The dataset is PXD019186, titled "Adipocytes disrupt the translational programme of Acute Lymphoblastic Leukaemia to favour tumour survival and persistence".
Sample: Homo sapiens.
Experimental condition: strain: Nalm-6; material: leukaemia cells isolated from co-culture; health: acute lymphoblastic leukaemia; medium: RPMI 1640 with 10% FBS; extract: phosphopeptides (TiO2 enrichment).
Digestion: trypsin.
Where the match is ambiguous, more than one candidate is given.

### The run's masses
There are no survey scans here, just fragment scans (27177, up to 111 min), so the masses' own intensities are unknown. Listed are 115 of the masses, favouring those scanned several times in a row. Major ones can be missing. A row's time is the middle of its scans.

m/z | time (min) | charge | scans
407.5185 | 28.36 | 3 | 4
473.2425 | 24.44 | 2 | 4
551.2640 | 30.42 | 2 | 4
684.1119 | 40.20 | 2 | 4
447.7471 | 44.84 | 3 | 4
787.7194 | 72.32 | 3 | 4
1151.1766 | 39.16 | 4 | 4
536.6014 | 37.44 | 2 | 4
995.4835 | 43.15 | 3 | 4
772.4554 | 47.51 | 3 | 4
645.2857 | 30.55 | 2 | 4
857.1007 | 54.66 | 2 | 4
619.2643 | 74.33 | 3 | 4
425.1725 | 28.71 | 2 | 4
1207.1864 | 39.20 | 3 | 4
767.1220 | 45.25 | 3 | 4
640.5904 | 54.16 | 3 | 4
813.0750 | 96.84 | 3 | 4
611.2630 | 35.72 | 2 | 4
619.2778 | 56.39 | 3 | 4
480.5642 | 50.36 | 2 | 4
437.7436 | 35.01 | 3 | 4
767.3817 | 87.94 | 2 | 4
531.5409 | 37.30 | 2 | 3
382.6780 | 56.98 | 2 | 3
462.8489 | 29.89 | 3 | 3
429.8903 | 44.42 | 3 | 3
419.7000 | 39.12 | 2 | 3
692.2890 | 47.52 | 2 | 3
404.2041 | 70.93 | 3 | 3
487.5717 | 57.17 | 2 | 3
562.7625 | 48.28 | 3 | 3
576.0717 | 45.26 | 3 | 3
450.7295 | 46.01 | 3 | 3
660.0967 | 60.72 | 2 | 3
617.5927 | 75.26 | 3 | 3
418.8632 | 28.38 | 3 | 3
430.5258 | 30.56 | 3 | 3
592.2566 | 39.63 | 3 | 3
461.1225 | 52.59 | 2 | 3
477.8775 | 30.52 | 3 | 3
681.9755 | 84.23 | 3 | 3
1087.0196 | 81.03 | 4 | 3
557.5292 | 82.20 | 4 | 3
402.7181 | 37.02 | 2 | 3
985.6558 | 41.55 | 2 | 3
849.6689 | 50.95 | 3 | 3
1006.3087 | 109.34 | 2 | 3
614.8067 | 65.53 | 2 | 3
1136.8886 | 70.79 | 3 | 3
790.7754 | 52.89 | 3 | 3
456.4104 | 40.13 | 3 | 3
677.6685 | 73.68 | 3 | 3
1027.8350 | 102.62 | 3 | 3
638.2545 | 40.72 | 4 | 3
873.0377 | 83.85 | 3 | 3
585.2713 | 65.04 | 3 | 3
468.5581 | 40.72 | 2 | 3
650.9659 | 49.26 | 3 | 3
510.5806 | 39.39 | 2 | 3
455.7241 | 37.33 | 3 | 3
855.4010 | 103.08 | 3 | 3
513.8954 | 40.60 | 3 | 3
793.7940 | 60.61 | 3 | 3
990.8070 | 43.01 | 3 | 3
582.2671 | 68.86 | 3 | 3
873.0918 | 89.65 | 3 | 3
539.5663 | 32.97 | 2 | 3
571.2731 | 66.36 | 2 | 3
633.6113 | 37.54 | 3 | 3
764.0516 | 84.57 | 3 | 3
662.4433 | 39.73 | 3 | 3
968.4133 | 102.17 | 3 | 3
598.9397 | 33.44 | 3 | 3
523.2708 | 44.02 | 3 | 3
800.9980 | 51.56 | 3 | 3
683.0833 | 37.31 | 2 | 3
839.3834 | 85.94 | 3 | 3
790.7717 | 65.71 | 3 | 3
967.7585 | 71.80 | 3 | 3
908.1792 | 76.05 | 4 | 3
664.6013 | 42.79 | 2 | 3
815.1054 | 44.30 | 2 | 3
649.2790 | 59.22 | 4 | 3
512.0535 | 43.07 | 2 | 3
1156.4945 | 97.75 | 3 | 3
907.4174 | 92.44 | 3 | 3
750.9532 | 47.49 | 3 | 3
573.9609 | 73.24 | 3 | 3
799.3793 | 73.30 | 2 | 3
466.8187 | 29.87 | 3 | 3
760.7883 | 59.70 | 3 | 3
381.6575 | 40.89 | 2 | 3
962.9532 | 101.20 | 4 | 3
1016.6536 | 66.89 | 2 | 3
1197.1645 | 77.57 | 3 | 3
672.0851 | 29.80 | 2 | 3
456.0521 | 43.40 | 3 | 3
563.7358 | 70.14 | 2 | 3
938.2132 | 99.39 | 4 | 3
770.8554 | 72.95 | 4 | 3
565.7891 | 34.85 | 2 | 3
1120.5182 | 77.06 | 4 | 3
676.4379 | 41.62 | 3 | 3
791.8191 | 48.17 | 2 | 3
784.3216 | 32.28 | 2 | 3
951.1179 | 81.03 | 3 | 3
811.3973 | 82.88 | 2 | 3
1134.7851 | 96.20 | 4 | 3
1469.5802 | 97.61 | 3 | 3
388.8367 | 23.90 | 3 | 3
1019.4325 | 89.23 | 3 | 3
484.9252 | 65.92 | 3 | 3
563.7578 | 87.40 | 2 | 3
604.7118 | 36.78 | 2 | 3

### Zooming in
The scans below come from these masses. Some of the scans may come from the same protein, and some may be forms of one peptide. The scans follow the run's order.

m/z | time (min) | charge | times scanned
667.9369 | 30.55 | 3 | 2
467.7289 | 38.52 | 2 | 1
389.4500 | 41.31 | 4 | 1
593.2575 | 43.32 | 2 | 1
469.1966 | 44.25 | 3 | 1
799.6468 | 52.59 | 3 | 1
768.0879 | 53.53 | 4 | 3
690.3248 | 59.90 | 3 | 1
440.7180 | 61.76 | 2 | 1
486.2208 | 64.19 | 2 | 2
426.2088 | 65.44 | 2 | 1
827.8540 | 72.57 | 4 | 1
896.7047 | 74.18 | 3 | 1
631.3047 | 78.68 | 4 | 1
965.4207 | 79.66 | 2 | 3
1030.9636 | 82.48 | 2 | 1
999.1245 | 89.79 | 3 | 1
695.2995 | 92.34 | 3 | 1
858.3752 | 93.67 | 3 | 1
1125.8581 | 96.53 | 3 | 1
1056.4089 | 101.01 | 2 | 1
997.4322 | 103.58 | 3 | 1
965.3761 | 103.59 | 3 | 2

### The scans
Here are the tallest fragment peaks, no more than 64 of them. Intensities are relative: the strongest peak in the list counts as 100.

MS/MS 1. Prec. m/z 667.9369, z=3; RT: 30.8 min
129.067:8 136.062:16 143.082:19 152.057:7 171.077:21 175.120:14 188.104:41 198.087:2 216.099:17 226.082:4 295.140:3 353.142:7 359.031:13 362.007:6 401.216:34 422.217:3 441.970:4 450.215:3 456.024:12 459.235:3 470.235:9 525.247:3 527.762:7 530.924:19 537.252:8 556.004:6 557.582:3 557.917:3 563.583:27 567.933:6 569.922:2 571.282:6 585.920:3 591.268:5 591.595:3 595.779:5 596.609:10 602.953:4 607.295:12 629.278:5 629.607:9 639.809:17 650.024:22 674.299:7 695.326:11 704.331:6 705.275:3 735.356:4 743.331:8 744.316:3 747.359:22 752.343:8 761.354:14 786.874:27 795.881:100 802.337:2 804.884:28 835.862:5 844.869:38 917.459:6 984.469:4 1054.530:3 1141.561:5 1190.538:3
Peptide call: NTPS[Phospho]QHSHSIQHS[Phospho]PER
Probability correct: 0.50
Runners-up: NTPSQHSHS[Phospho]IQHS[Phospho]PER 0.25; NTPSQHS[Phospho]HSIQHS[Phospho]PER 0.05; other 0.20
These differ only in where the modification sits.
Ions assigned (best match): y1 = 175.12, y3 = 401.22, y5 = 705.28, y5++ = 353.14, y10++ = 629.28, b2 = 216.10, y4-H3PO4 = 470.24, y5-H3PO4 = 607.30, y6-H3PO4 = 735.36, y14-H3PO4++ = 844.87, b2-H2O = 198.09, b3-H2O = 295.14, a2 = 188.10

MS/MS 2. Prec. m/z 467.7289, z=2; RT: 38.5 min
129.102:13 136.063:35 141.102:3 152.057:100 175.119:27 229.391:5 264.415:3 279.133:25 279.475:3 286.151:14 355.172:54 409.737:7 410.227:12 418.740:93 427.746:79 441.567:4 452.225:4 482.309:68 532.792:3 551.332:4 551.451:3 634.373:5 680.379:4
Peptide call: RES[Phospho]PPIR
Probability correct: 0.95
Ions assigned: y1 = 175.12, y4 = 482.31, b2 = 286.15, y5-H3PO4 = 551.33, y6-H3PO4 = 680.38, b3-H3PO4 = 355.17, b4-H3PO4 = 452.23, precursor-H3PO4++ = 418.74

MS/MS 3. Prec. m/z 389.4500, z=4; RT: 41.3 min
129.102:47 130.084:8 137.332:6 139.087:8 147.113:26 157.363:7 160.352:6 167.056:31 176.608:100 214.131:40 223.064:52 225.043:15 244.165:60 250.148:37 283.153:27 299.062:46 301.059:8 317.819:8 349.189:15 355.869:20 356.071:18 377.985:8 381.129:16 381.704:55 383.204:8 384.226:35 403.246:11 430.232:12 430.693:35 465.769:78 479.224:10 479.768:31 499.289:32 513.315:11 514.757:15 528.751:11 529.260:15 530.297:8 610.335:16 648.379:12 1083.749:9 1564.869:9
Peptide call: GRS[Phospho]PPERPVPGTPK
Probability correct: 0.99
Ions assigned: y1 = 147.11, y2 = 244.17, y5 = 499.29, y5++ = 250.15, b2 = 214.13, b3 = 381.13, b7++ = 430.69, b8++ = 479.22, b9++ = 528.75, y1-H2O = 129.10, y1-NH3 = 130.08, y4-H2O = 384.23, y10-H2O++ = 530.30, b3-H3PO4 = 283.15, b7-H3PO4++ = 381.70, b8-H3PO4++ = 430.23, b9-H3PO4++ = 479.77, int. PER = 383.20

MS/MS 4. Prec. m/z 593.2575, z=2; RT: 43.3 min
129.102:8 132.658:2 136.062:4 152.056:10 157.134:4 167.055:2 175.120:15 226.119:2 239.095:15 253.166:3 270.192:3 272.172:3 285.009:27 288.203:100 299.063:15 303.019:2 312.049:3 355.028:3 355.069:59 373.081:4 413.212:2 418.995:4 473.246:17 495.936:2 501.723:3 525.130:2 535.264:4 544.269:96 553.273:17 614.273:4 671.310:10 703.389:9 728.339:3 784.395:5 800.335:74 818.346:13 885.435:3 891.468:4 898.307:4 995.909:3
Peptide call: LRC[Carbamidomethyl]DS[Phospho]ADLR
Probability correct: 0.75
Runners-up: other 0.25
Ions assigned: y1 = 175.12, y2 = 288.20, b2 = 270.19, b7 = 898.31, y7-H3PO4 = 818.35, b2-NH3 = 253.17, b5-H3PO4 = 614.27, b7-H3PO4 = 800.34, precursor-H3PO4++ = 544.27

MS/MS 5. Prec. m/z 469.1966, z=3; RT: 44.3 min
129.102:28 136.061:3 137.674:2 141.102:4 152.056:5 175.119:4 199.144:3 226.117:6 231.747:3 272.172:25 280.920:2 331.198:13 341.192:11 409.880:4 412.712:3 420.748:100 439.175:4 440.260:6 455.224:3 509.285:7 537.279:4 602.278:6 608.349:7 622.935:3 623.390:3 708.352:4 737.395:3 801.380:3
Peptide call: KEQSEVS[Phospho]VS[Phospho]PR
Probability correct: 0.95
Ions assigned: y1 = 175.12, y2 = 272.17, y3 = 439.18, b5 = 602.28, y3-H3PO4 = 341.19, y4-H3PO4 = 440.26, b4-H2O = 455.22

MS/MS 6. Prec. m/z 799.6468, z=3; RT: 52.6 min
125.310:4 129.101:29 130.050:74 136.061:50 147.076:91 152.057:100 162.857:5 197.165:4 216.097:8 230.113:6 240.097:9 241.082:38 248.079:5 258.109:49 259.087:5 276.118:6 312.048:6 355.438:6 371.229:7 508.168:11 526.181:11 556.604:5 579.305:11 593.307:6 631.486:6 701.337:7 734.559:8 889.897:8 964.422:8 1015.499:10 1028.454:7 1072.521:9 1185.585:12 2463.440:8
Peptide call: KLEKEEEEGIS[Phospho]QESS[Phospho]EEEQ
Probability correct: 0.30
Runners-up: KLEKEEEEGIS[Phospho]QES[Phospho]SEEEQ 0.30; KLEKEEEEGISQES[Phospho]S[Phospho]EEEQ 0.25
These differ only in where the modification sits.
Ions assigned (best match): y1 = 147.08, y2 = 276.12, b3 = 371.23, b8 = 1015.50, b9 = 1072.52, b10 = 1185.59, b10++ = 593.31, y1-NH3 = 130.05, y2-H2O = 258.11

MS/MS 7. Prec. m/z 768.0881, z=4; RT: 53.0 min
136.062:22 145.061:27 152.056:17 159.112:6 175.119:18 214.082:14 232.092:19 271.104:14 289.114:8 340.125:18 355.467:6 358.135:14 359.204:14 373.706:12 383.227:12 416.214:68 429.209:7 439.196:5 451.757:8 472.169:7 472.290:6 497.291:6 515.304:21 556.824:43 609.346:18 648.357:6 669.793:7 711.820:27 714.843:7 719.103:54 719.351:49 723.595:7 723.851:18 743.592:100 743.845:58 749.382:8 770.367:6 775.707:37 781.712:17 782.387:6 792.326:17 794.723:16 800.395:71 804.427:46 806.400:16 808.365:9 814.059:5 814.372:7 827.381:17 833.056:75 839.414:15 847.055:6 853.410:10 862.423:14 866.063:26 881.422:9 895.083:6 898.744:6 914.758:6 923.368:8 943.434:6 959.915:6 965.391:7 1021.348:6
Peptide call: SGSGSVGN[Deamidated]GS[Phospho]SRYSPS[Phospho]QNSPIHHIPSRR
Probability correct: 0.35
Runners-up: SGSGSVGNGSSRYS[Phospho]PSQNS[Phospho]PIHHIPSRR selected as M+1 0.30; SGSGSVGNGSS[Phospho]RYSPSQNS[Phospho]PIHHIPSRR selected as M+1 0.05; SGSGSVGNGS[Phospho]SRYSPSQNS[Phospho]PIHHIPSRR selected as M+1 0.05; other 0.25
Ions assigned (best match): y1 = 175.12, y4 = 515.30, y6++ = 383.23, y7++ = 451.76, y9++ = 556.82, y14++ = 853.41, y20+++ = 808.37, b2 = 145.06, b3 = 232.09, b4 = 289.11, y4-H2O = 497.29, y11-H2O++ = 648.36, y14-H3PO4++ = 804.43, b3-H2O = 214.08, b4-H2O = 271.10, b5-H2O = 358.14, precursor-H3PO4++++ = 743.59, precursor-H3PO4++++ isotope = 743.85

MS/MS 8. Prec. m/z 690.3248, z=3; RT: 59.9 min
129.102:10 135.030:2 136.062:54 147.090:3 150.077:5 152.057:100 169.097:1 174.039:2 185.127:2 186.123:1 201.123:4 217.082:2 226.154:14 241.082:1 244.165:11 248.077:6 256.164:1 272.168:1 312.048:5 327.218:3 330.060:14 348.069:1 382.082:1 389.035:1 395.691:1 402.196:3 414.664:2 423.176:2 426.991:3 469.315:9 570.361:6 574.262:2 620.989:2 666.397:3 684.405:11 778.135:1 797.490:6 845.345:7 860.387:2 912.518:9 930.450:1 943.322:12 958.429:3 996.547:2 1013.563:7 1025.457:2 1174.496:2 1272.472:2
Peptide call: GKSES[Phospho]QMDITDINTPKPK
Probability correct: 0.85
Runners-up: GKS[Phospho]ESQMDITDINTPKPK 0.15
These differ only in where the modification sits.
Ions assigned (best match): y2 = 244.17, y4 = 469.32, y5 = 570.36, y6 = 684.41, y7 = 797.49, y8 = 912.52, y9 = 1013.56, b2 = 186.12, b4 = 402.20, b8 = 943.32, b11 = 1272.47, y1-H2O = 129.10, y2-H2O = 226.15, y6-H2O = 666.40, y9-NH3 = 996.55, b2-NH3 = 169.10, b8-H3PO4 = 845.35, b8-H3PO4++ = 423.18, b9-H3PO4 = 958.43, b11-H3PO4 = 1174.50

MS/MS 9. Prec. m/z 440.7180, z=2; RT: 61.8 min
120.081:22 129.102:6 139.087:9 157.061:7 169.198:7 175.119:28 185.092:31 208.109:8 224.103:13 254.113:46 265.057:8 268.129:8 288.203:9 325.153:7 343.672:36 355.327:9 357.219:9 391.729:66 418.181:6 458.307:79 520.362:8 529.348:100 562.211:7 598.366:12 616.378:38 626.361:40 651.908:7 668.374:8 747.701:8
Peptide call: S[Phospho]PSAGILR
Probability correct: 0.98
Ions assigned: y1 = 175.12, y2 = 288.20, y4 = 458.31, y5 = 529.35, y6 = 616.38, y7++ = 357.22, b2 = 265.06, y6-H2O = 598.37, b3-H3PO4 = 254.11, b4-H3PO4 = 325.15, precursor-H3PO4++ = 391.73, int. PS = 185.09

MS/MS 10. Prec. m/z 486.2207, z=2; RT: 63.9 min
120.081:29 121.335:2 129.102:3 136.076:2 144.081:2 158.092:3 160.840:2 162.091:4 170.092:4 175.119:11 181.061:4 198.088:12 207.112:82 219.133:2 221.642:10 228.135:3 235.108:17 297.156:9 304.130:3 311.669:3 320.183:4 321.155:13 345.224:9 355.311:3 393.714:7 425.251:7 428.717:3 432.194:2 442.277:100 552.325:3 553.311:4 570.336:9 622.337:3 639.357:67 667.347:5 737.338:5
Peptide call: SFS[Phospho]QPGLR
Probability correct: 0.99
Ions assigned: y1 = 175.12, y3 = 345.22, y4 = 442.28, y4++ = 221.64, y5 = 570.34, y6 = 737.34, b2 = 235.11, y1-NH3 = 158.09, y4-NH3 = 425.25, y5-NH3 = 553.31, y6-H3PO4 = 639.36, y6-H3PO4++ = 320.18, y7-H3PO4++ = 393.71, b3-H3PO4 = 304.13, a2 = 207.11, imm. F = 120.08

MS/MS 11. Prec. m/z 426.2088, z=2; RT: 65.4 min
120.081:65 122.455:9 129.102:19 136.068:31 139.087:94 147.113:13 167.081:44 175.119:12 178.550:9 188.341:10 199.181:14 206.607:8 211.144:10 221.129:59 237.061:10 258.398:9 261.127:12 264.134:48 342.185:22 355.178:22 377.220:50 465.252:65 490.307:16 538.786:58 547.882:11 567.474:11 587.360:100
Peptide call: S[Phospho]PPLMVK
Probability correct: 0.98
Ions assigned: y1 = 147.11, y3 = 377.22, y4 = 490.31, y5 = 587.36, y1-H2O = 129.10, b2-H3PO4 = 167.08, b3-H3PO4 = 264.13, a2 = 237.06, int. PLM = 342.19

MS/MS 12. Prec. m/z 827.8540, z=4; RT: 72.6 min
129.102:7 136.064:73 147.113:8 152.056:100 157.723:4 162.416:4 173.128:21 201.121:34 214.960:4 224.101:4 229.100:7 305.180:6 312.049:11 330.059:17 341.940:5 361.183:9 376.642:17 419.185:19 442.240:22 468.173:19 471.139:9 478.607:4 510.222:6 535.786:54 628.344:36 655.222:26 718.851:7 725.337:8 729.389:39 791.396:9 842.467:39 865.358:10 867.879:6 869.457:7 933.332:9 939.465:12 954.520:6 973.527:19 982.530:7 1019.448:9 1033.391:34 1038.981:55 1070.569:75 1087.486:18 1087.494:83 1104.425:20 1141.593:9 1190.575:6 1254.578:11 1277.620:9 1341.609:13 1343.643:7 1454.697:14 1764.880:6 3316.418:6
Peptide call: S[Phospho]PHS[Phospho]PSPIATPPSQSSSC[Carbamidomethyl]SDAPMLSTVHSAK
Probability correct: 0.70
Runners-up: SPHS[Phospho]PS[Phospho]PIATPPSQSSSC[Carbamidomethyl]SDAPMLSTVHSAK 0.15; S[Phospho]PHSPS[Phospho]PIATPPSQSSSC[Carbamidomethyl]SDAPMLSTVHSAK 0.10
These differ only in where the modification sits.
Ions assigned (best match): y1 = 147.11, y3 = 305.18, y4 = 442.24, y7 = 729.39, y8 = 842.47, y9 = 973.53, y10 = 1070.57, y10++ = 535.79, y11 = 1141.59, y13 = 1343.64, y20++ = 1038.98, y21++ = 1087.49, y21+++ = 725.34, y1-H2O = 129.10, y2-NH3 = 201.12, b4-H3PO4 = 471.14, b6-H3PO4 = 655.22, b7-H3PO4++ = 376.64, b8-H3PO4 = 865.36, int. PM = 229.10

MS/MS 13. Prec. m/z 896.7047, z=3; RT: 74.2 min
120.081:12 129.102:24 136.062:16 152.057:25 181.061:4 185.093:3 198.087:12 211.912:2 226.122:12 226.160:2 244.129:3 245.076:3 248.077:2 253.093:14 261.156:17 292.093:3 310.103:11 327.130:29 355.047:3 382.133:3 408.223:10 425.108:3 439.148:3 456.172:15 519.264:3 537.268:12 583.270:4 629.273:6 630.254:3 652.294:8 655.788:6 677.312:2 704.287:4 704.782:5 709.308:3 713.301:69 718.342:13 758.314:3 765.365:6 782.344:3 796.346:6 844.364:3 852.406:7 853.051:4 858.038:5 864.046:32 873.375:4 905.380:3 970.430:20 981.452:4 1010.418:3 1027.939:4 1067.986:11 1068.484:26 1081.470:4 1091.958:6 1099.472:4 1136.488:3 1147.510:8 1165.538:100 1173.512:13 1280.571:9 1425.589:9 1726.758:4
Peptide call: S[Phospho]QEEPKDTFEHDPSESIDEFNK
Probability correct: 0.99
Ions assigned: y2 = 261.16, y3 = 408.22, y4 = 537.27, y5 = 652.29, y6 = 765.37, y7 = 852.41, y8 = 981.45, y9 = 1068.48, y10 = 1165.54, y10++ = 583.27, y11 = 1280.57, y12++ = 709.31, y18++ = 1067.99, b3 = 425.11, b11++ = 704.78, y1-H2O = 129.10, y2-NH3 = 244.13, y4-H2O = 519.26, y10-H2O = 1147.51, b2-H3PO4 = 198.09, b3-H3PO4 = 327.13, b4-H3PO4 = 456.17, b7-H3PO4 = 796.35, b7-NH3++ = 439.15, b10-H3PO4 = 1173.51, b11-H3PO4++ = 655.79, b12-H3PO4 = 1425.59, b12-H3PO4++ = 713.30, b19-H3PO4++ = 1091.96, precursor-H3PO4+++ = 864.05, int. PS = 185.09, int. DE = 245.08, int. HD = 253.09, int. EHD = 382.13, int. PKDTFE = 718.34, imm. F = 120.08

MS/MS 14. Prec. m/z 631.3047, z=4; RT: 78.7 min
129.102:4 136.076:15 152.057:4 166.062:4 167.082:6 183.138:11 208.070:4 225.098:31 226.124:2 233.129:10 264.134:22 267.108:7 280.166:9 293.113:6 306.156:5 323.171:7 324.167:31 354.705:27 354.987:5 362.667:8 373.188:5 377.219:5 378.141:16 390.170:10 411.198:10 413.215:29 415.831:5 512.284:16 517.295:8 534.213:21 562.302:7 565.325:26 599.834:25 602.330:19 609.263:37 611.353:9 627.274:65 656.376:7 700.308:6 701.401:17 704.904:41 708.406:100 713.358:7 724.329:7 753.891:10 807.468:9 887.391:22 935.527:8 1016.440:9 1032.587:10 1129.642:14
Peptide call: SHVSSEPYEPIS[Phospho]PPQVPVVHEK
Probability correct: 0.99
Ions assigned: y3 = 413.22, y4 = 512.28, y5 = 611.35, y6 = 708.41, y6++ = 354.71, y7 = 807.47, y8 = 935.53, y9 = 1032.59, y10 = 1129.64, y10++ = 565.33, y10+++ = 377.22, y13++ = 753.89, b2 = 225.10, b3 = 324.17, b4 = 411.20, b6 = 627.27, b7 = 724.33, b7++ = 362.67, b8 = 887.39, b9 = 1016.44, y1-H2O = 129.10, y11-H3PO4++ = 599.83, y12-H3PO4++ = 656.38, y13-H3PO4++ = 704.90, b3-H2O = 306.16, b6-H2O = 609.26, int. HE = 267.11, int. YE = 293.11, int. PPQ = 323.17, int. PIS[Phospho] = 378.14, int. EPY = 390.17, int. PVVHE = 562.30, int. PIS[Phospho]PPQ = 700.31, imm. Y = 136.08

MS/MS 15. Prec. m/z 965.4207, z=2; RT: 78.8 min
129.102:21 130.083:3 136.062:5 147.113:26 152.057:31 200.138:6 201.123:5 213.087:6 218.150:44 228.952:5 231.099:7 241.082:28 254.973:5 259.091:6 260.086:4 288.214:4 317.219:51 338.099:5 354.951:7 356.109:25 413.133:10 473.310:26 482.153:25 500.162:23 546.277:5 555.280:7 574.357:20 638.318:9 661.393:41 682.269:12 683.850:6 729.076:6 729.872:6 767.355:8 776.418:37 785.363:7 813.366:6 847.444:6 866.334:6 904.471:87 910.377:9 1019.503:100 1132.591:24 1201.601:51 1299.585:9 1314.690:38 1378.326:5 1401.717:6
Peptide call: EEDGSLS[Phospho]LDGADSTGVVAK
Probability correct: 0.99
Ions assigned: y1 = 147.11, y2 = 218.15, y3 = 317.22, y5 = 473.31, y6 = 574.36, y7 = 661.39, y8 = 776.42, y9 = 847.44, y10 = 904.47, y11 = 1019.50, y12 = 1132.59, y13 = 1299.59, b2 = 259.09, y1-H2O = 129.10, y2-H2O = 200.14, y2-NH3 = 201.12, y13-H3PO4 = 1201.60, y14-H3PO4 = 1314.69, y15-H3PO4 = 1401.72, y16-H3PO4++ = 729.87, b2-H2O = 241.08, b3-H2O = 356.11, b4-H2O = 413.13, b5-H2O = 500.16, b8-H3PO4 = 813.37, a2 = 231.10, int. DGS = 260.09

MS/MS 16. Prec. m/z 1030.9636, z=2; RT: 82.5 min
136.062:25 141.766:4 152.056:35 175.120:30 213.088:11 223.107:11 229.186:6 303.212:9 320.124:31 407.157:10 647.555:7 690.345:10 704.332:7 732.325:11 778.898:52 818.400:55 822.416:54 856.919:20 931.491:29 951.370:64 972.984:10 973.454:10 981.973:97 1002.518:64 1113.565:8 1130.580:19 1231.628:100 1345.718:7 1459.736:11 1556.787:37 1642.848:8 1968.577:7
Peptide call: SYS[Phospho]SPDITQAIQEEEKR
Probability correct: 0.55
Runners-up: SYSS[Phospho]PDITQAIQEEEKR 0.35; S[Phospho]YSSPDITQAIQEEEKR 0.05
These differ only in where the modification sits.
Ions assigned (best match): y1 = 175.12, y2 = 303.21, y5 = 690.35, y6 = 818.40, y7 = 931.49, y8 = 1002.52, y9 = 1130.58, y10 = 1231.63, y12 = 1459.74, y13 = 1556.79, y13++ = 778.90, y14++ = 822.42, y9-NH3 = 1113.57, y15-H3PO4++ = 856.92, b3-H3PO4 = 320.12, b4-H3PO4 = 407.16, b7-H3PO4 = 732.33, a2 = 223.11, precursor-H3PO4++ = 981.97, int. PD = 213.09

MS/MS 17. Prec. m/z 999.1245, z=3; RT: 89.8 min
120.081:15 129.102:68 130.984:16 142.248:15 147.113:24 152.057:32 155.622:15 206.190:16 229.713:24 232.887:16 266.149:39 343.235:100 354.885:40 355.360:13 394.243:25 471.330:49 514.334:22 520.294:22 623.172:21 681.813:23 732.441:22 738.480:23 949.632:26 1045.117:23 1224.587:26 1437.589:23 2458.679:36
Peptide call: not identified

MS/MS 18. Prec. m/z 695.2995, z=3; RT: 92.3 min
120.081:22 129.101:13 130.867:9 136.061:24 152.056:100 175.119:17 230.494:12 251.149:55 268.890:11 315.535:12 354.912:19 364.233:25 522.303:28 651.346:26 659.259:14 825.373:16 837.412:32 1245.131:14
Peptide call: IHLLDDDES[Phospho]EGEEFTVR
Probability correct: 0.90
Ions assigned: y1 = 175.12, y4 = 522.30, y5 = 651.35, y7 = 837.41, b2 = 251.15, b3 = 364.23, imm. F = 120.08

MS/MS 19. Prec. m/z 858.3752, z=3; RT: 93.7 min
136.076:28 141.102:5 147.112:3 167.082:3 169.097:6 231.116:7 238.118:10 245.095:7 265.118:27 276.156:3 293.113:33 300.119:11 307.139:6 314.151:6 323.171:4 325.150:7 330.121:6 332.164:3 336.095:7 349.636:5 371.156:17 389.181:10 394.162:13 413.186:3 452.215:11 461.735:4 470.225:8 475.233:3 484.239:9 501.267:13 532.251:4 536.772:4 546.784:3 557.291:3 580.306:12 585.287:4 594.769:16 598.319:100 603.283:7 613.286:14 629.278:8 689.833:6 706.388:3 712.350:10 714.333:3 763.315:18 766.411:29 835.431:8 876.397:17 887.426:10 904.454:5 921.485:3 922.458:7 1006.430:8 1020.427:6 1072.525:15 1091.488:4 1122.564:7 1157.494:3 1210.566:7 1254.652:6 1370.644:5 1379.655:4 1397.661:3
Peptide call: YETPSDAIEVIS[Phospho]PASS[Phospho]PAPPQEK
Probability correct: 0.95
Ions assigned: y1 = 147.11, y2 = 276.16, y4 = 501.27, y5 = 598.32, y7 = 766.41, y9 = 1020.43, y10 = 1091.49, y11++ = 594.77, b2 = 293.11, b3 = 394.16, b9 = 1006.43, y4-NH3 = 484.24, y5-H2O = 580.31, y8-H3PO4 = 835.43, y9-H3PO4 = 922.46, y9-H3PO4++ = 461.74, y12-H3PO4++ = 629.28, y13-H3PO4 = 1370.64, a2 = 265.12, int. PA-CO = 141.10, int. PA = 169.10, int. PSD = 300.12, int. PPQ = 323.17, int. S[Phospho]PA = 336.10, int. PSDA = 371.16, int. PPQE = 452.22, int. PSDAIE = 613.29, imm. Y = 136.08

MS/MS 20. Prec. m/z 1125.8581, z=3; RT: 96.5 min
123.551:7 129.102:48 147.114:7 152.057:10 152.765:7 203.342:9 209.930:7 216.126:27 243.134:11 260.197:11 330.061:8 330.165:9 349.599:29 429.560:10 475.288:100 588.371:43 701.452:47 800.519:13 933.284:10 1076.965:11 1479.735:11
Peptide call: LESKPSNGDSSSINQSADS[Phospho]GGTDNFVLISQLK
Probability correct: 0.15
Runners-up: LESKPSNGDSSSINQS[Phospho]ADSGGTDNFVLISQLK 0.10; LESKPS[Phospho]NGDSSSINQSADSGGTDNFVLISQLK 0.10; LESKPSNGDS[Phospho]SSINQSADSGGTDNFVLISQLK 0.10; other 0.55
These differ only in where the modification sits.
Ions assigned (best match): y1 = 147.11, y2 = 260.20, y4 = 475.29, y5 = 588.37, y6 = 701.45, y7 = 800.52, b2 = 243.13, b3 = 330.17, y1-H2O = 129.10

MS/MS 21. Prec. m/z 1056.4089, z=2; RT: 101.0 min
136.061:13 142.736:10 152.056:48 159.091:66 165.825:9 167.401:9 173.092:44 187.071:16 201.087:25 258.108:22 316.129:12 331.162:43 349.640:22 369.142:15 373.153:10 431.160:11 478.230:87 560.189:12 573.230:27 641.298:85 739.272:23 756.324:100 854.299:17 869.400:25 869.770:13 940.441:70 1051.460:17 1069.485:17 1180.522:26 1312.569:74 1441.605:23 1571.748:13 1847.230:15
Peptide call: AEGEWEDQEALDYFS[Phospho]DK
Probability correct: 0.99
Ions assigned: y5 = 739.27, y6 = 854.30, b2 = 201.09, b3 = 258.11, b5 = 573.23, y3-H3PO4 = 331.16, y4-H3PO4 = 478.23, y5-H3PO4 = 641.30, y6-H3PO4 = 756.32, y7-H3PO4 = 869.40, y8-H3PO4 = 940.44, y9-H3PO4 = 1069.49, y11-H3PO4 = 1312.57, y12-H3PO4 = 1441.61, b4-H2O = 369.14, a2 = 173.09, int. EG = 187.07, int. EW = 316.13, int. GEW = 373.15, imm. W = 159.09

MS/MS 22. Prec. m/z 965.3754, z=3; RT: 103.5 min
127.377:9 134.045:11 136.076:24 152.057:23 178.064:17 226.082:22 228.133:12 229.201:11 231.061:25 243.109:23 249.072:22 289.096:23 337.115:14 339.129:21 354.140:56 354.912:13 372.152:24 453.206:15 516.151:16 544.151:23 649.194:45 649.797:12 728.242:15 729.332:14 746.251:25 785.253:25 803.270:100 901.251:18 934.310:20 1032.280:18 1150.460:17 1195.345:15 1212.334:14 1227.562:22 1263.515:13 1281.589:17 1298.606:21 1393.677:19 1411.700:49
Peptide call: ENQVVELHYDAIC[Carbamidomethyl]QYMGPS[Phospho]DTDDD
Probability correct: 0.70
Runners-up: ENQVVELHYDAIC[Carbamidomethyl]QYMGPSDT[Phospho]DDD 0.20
These differ only in where the modification sits.
Ions assigned (best match): y1 = 134.05, y2 = 249.07, y8 = 901.25, y9 = 1032.28, y10 = 1195.35, b3 = 372.15, b10 = 1227.56, b11 = 1298.61, b11++ = 649.80, b12 = 1411.70, y2-H2O = 231.06, y6-H3PO4 = 649.19, y7-H3PO4 = 746.25, y8-H3PO4 = 803.27, y9-H3PO4 = 934.31, b2-H2O = 226.08, b3-H2O = 354.14, b4-H2O = 453.21, b11-NH3 = 1281.59, b12-H2O = 1393.68, int. QV = 228.13, int. NQ = 243.11, int. C[Carbamidomethyl]Q = 289.10, imm. Y = 136.08

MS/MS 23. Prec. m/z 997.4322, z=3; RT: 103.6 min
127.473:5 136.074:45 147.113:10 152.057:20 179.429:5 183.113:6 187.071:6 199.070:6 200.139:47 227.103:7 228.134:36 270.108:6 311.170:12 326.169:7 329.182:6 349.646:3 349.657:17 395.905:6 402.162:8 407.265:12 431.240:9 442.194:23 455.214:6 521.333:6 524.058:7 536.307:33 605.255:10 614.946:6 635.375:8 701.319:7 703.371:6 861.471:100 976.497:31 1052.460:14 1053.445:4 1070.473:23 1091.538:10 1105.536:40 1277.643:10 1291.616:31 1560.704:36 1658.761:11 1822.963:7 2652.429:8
Peptide call: NLTANDPSQEYVAS[Phospho]EGEEDPEVEFLK
Probability correct: 0.98
Ions assigned: y1 = 147.11, y3 = 407.27, y4 = 536.31, y5 = 635.38, y7 = 861.47, y7++ = 431.24, y8 = 976.50, y9 = 1105.54, b2 = 228.13, b3 = 329.18, b10 = 1070.47, y14-H3PO4 = 1560.70, b3-H2O = 311.17, b10-H2O = 1052.46, b10-NH3 = 1053.45, a2 = 200.14, int. EG = 187.07, int. PE = 227.10, int. PEV = 326.17, int. TAND = 402.16, int. PSQE = 442.19, int. PEVE = 455.21, int. PSQEY = 605.26, imm. Y = 136.07

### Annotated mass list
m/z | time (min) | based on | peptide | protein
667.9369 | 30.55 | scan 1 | NTPS[Phospho]QHSHSIQHS[Phospho]PER (site uncertain) | BCLAF1
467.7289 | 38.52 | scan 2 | RES[Phospho]PPIR | NCOR1
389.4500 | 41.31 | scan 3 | GRS[Phospho]PPERPVPGTPK | MTCL1
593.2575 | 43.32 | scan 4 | LRC[Carbamidomethyl]DS[Phospho]ADLR (uncertain) | BCLAF1, if the peptide is right
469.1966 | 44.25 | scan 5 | KEQSEVS[Phospho]VS[Phospho]PR | RSRC2
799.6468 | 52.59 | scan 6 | KLEKEEEEGIS[Phospho]QESS[Phospho]EEEQ (site uncertain) | HMGA1
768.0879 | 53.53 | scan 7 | SGSGSVGN[Deamidated]GS[Phospho]SRYSPS[Phospho]QNSPIHHIPSRR (only a guess) | BCLAF1, if the peptide is right
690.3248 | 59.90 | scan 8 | GKSES[Phospho]QMDITDINTPKPK (site uncertain) | MME
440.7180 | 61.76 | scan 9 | S[Phospho]PSAGILR | CDCA3
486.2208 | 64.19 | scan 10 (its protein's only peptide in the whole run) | SFS[Phospho]QPGLR | TBC1D1 (rests on one peptide)
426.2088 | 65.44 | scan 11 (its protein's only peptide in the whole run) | S[Phospho]PPLMVK | ARHGAP24 (rests on one peptide)
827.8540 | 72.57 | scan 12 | S[Phospho]PHS[Phospho]PSPIATPPSQSSSC[Carbamidomethyl]SDAPMLSTVHSAK (site uncertain) | BCLAF1
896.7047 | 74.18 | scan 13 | S[Phospho]QEEPKDTFEHDPSESIDEFNK | BCLAF1
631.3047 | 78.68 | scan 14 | SHVSSEPYEPIS[Phospho]PPQVPVVHEK | NCOR1
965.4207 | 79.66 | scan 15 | EEDGSLS[Phospho]LDGADSTGVVAK | TRIM28
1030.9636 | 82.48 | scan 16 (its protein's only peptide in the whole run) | SYS[Phospho]SPDITQAIQEEEKR (site uncertain) | USP8 (rests on one peptide)
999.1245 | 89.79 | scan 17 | unknown | -
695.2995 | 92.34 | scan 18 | IHLLDDDES[Phospho]EGEEFTVR | RBPJ
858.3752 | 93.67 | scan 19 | YETPSDAIEVIS[Phospho]PASS[Phospho]PAPPQEK | NCOR1
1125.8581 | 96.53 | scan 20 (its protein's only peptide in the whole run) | LESKPSNGDSSSINQSADS[Phospho]GGTDNFVLISQLK (only a guess) | FAM76B, if the peptide is right (rests on one peptide)
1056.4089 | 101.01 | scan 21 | AEGEWEDQEALDYFS[Phospho]DK | BCLAF1
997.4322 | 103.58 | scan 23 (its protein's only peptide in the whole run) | NLTANDPSQEYVAS[Phospho]EGEEDPEVEFLK | CIR1 (rests on one peptide)
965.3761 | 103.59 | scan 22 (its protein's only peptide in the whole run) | ENQVVELHYDAIC[Carbamidomethyl]QYMGPS[Phospho]DTDDD (site uncertain) | GPKOW (rests on one peptide)

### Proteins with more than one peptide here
- Scans 1, 12, 13 and 21: 4 peptides of Bcl-2-associated transcription factor 1 (BCLAF1, Q9NYF8). These scans cover residues 183-204, 225-271 and 371-387 of its 920 residues. Scans 4 and 7 may belong here too.
- Scans 2, 14 and 19: 3 peptides of Nuclear receptor corepressor 1 (NCOR1, O75376). These scans cover residues 1320-1326, 1966-1988 and 2140-2161 of its 2440 residues.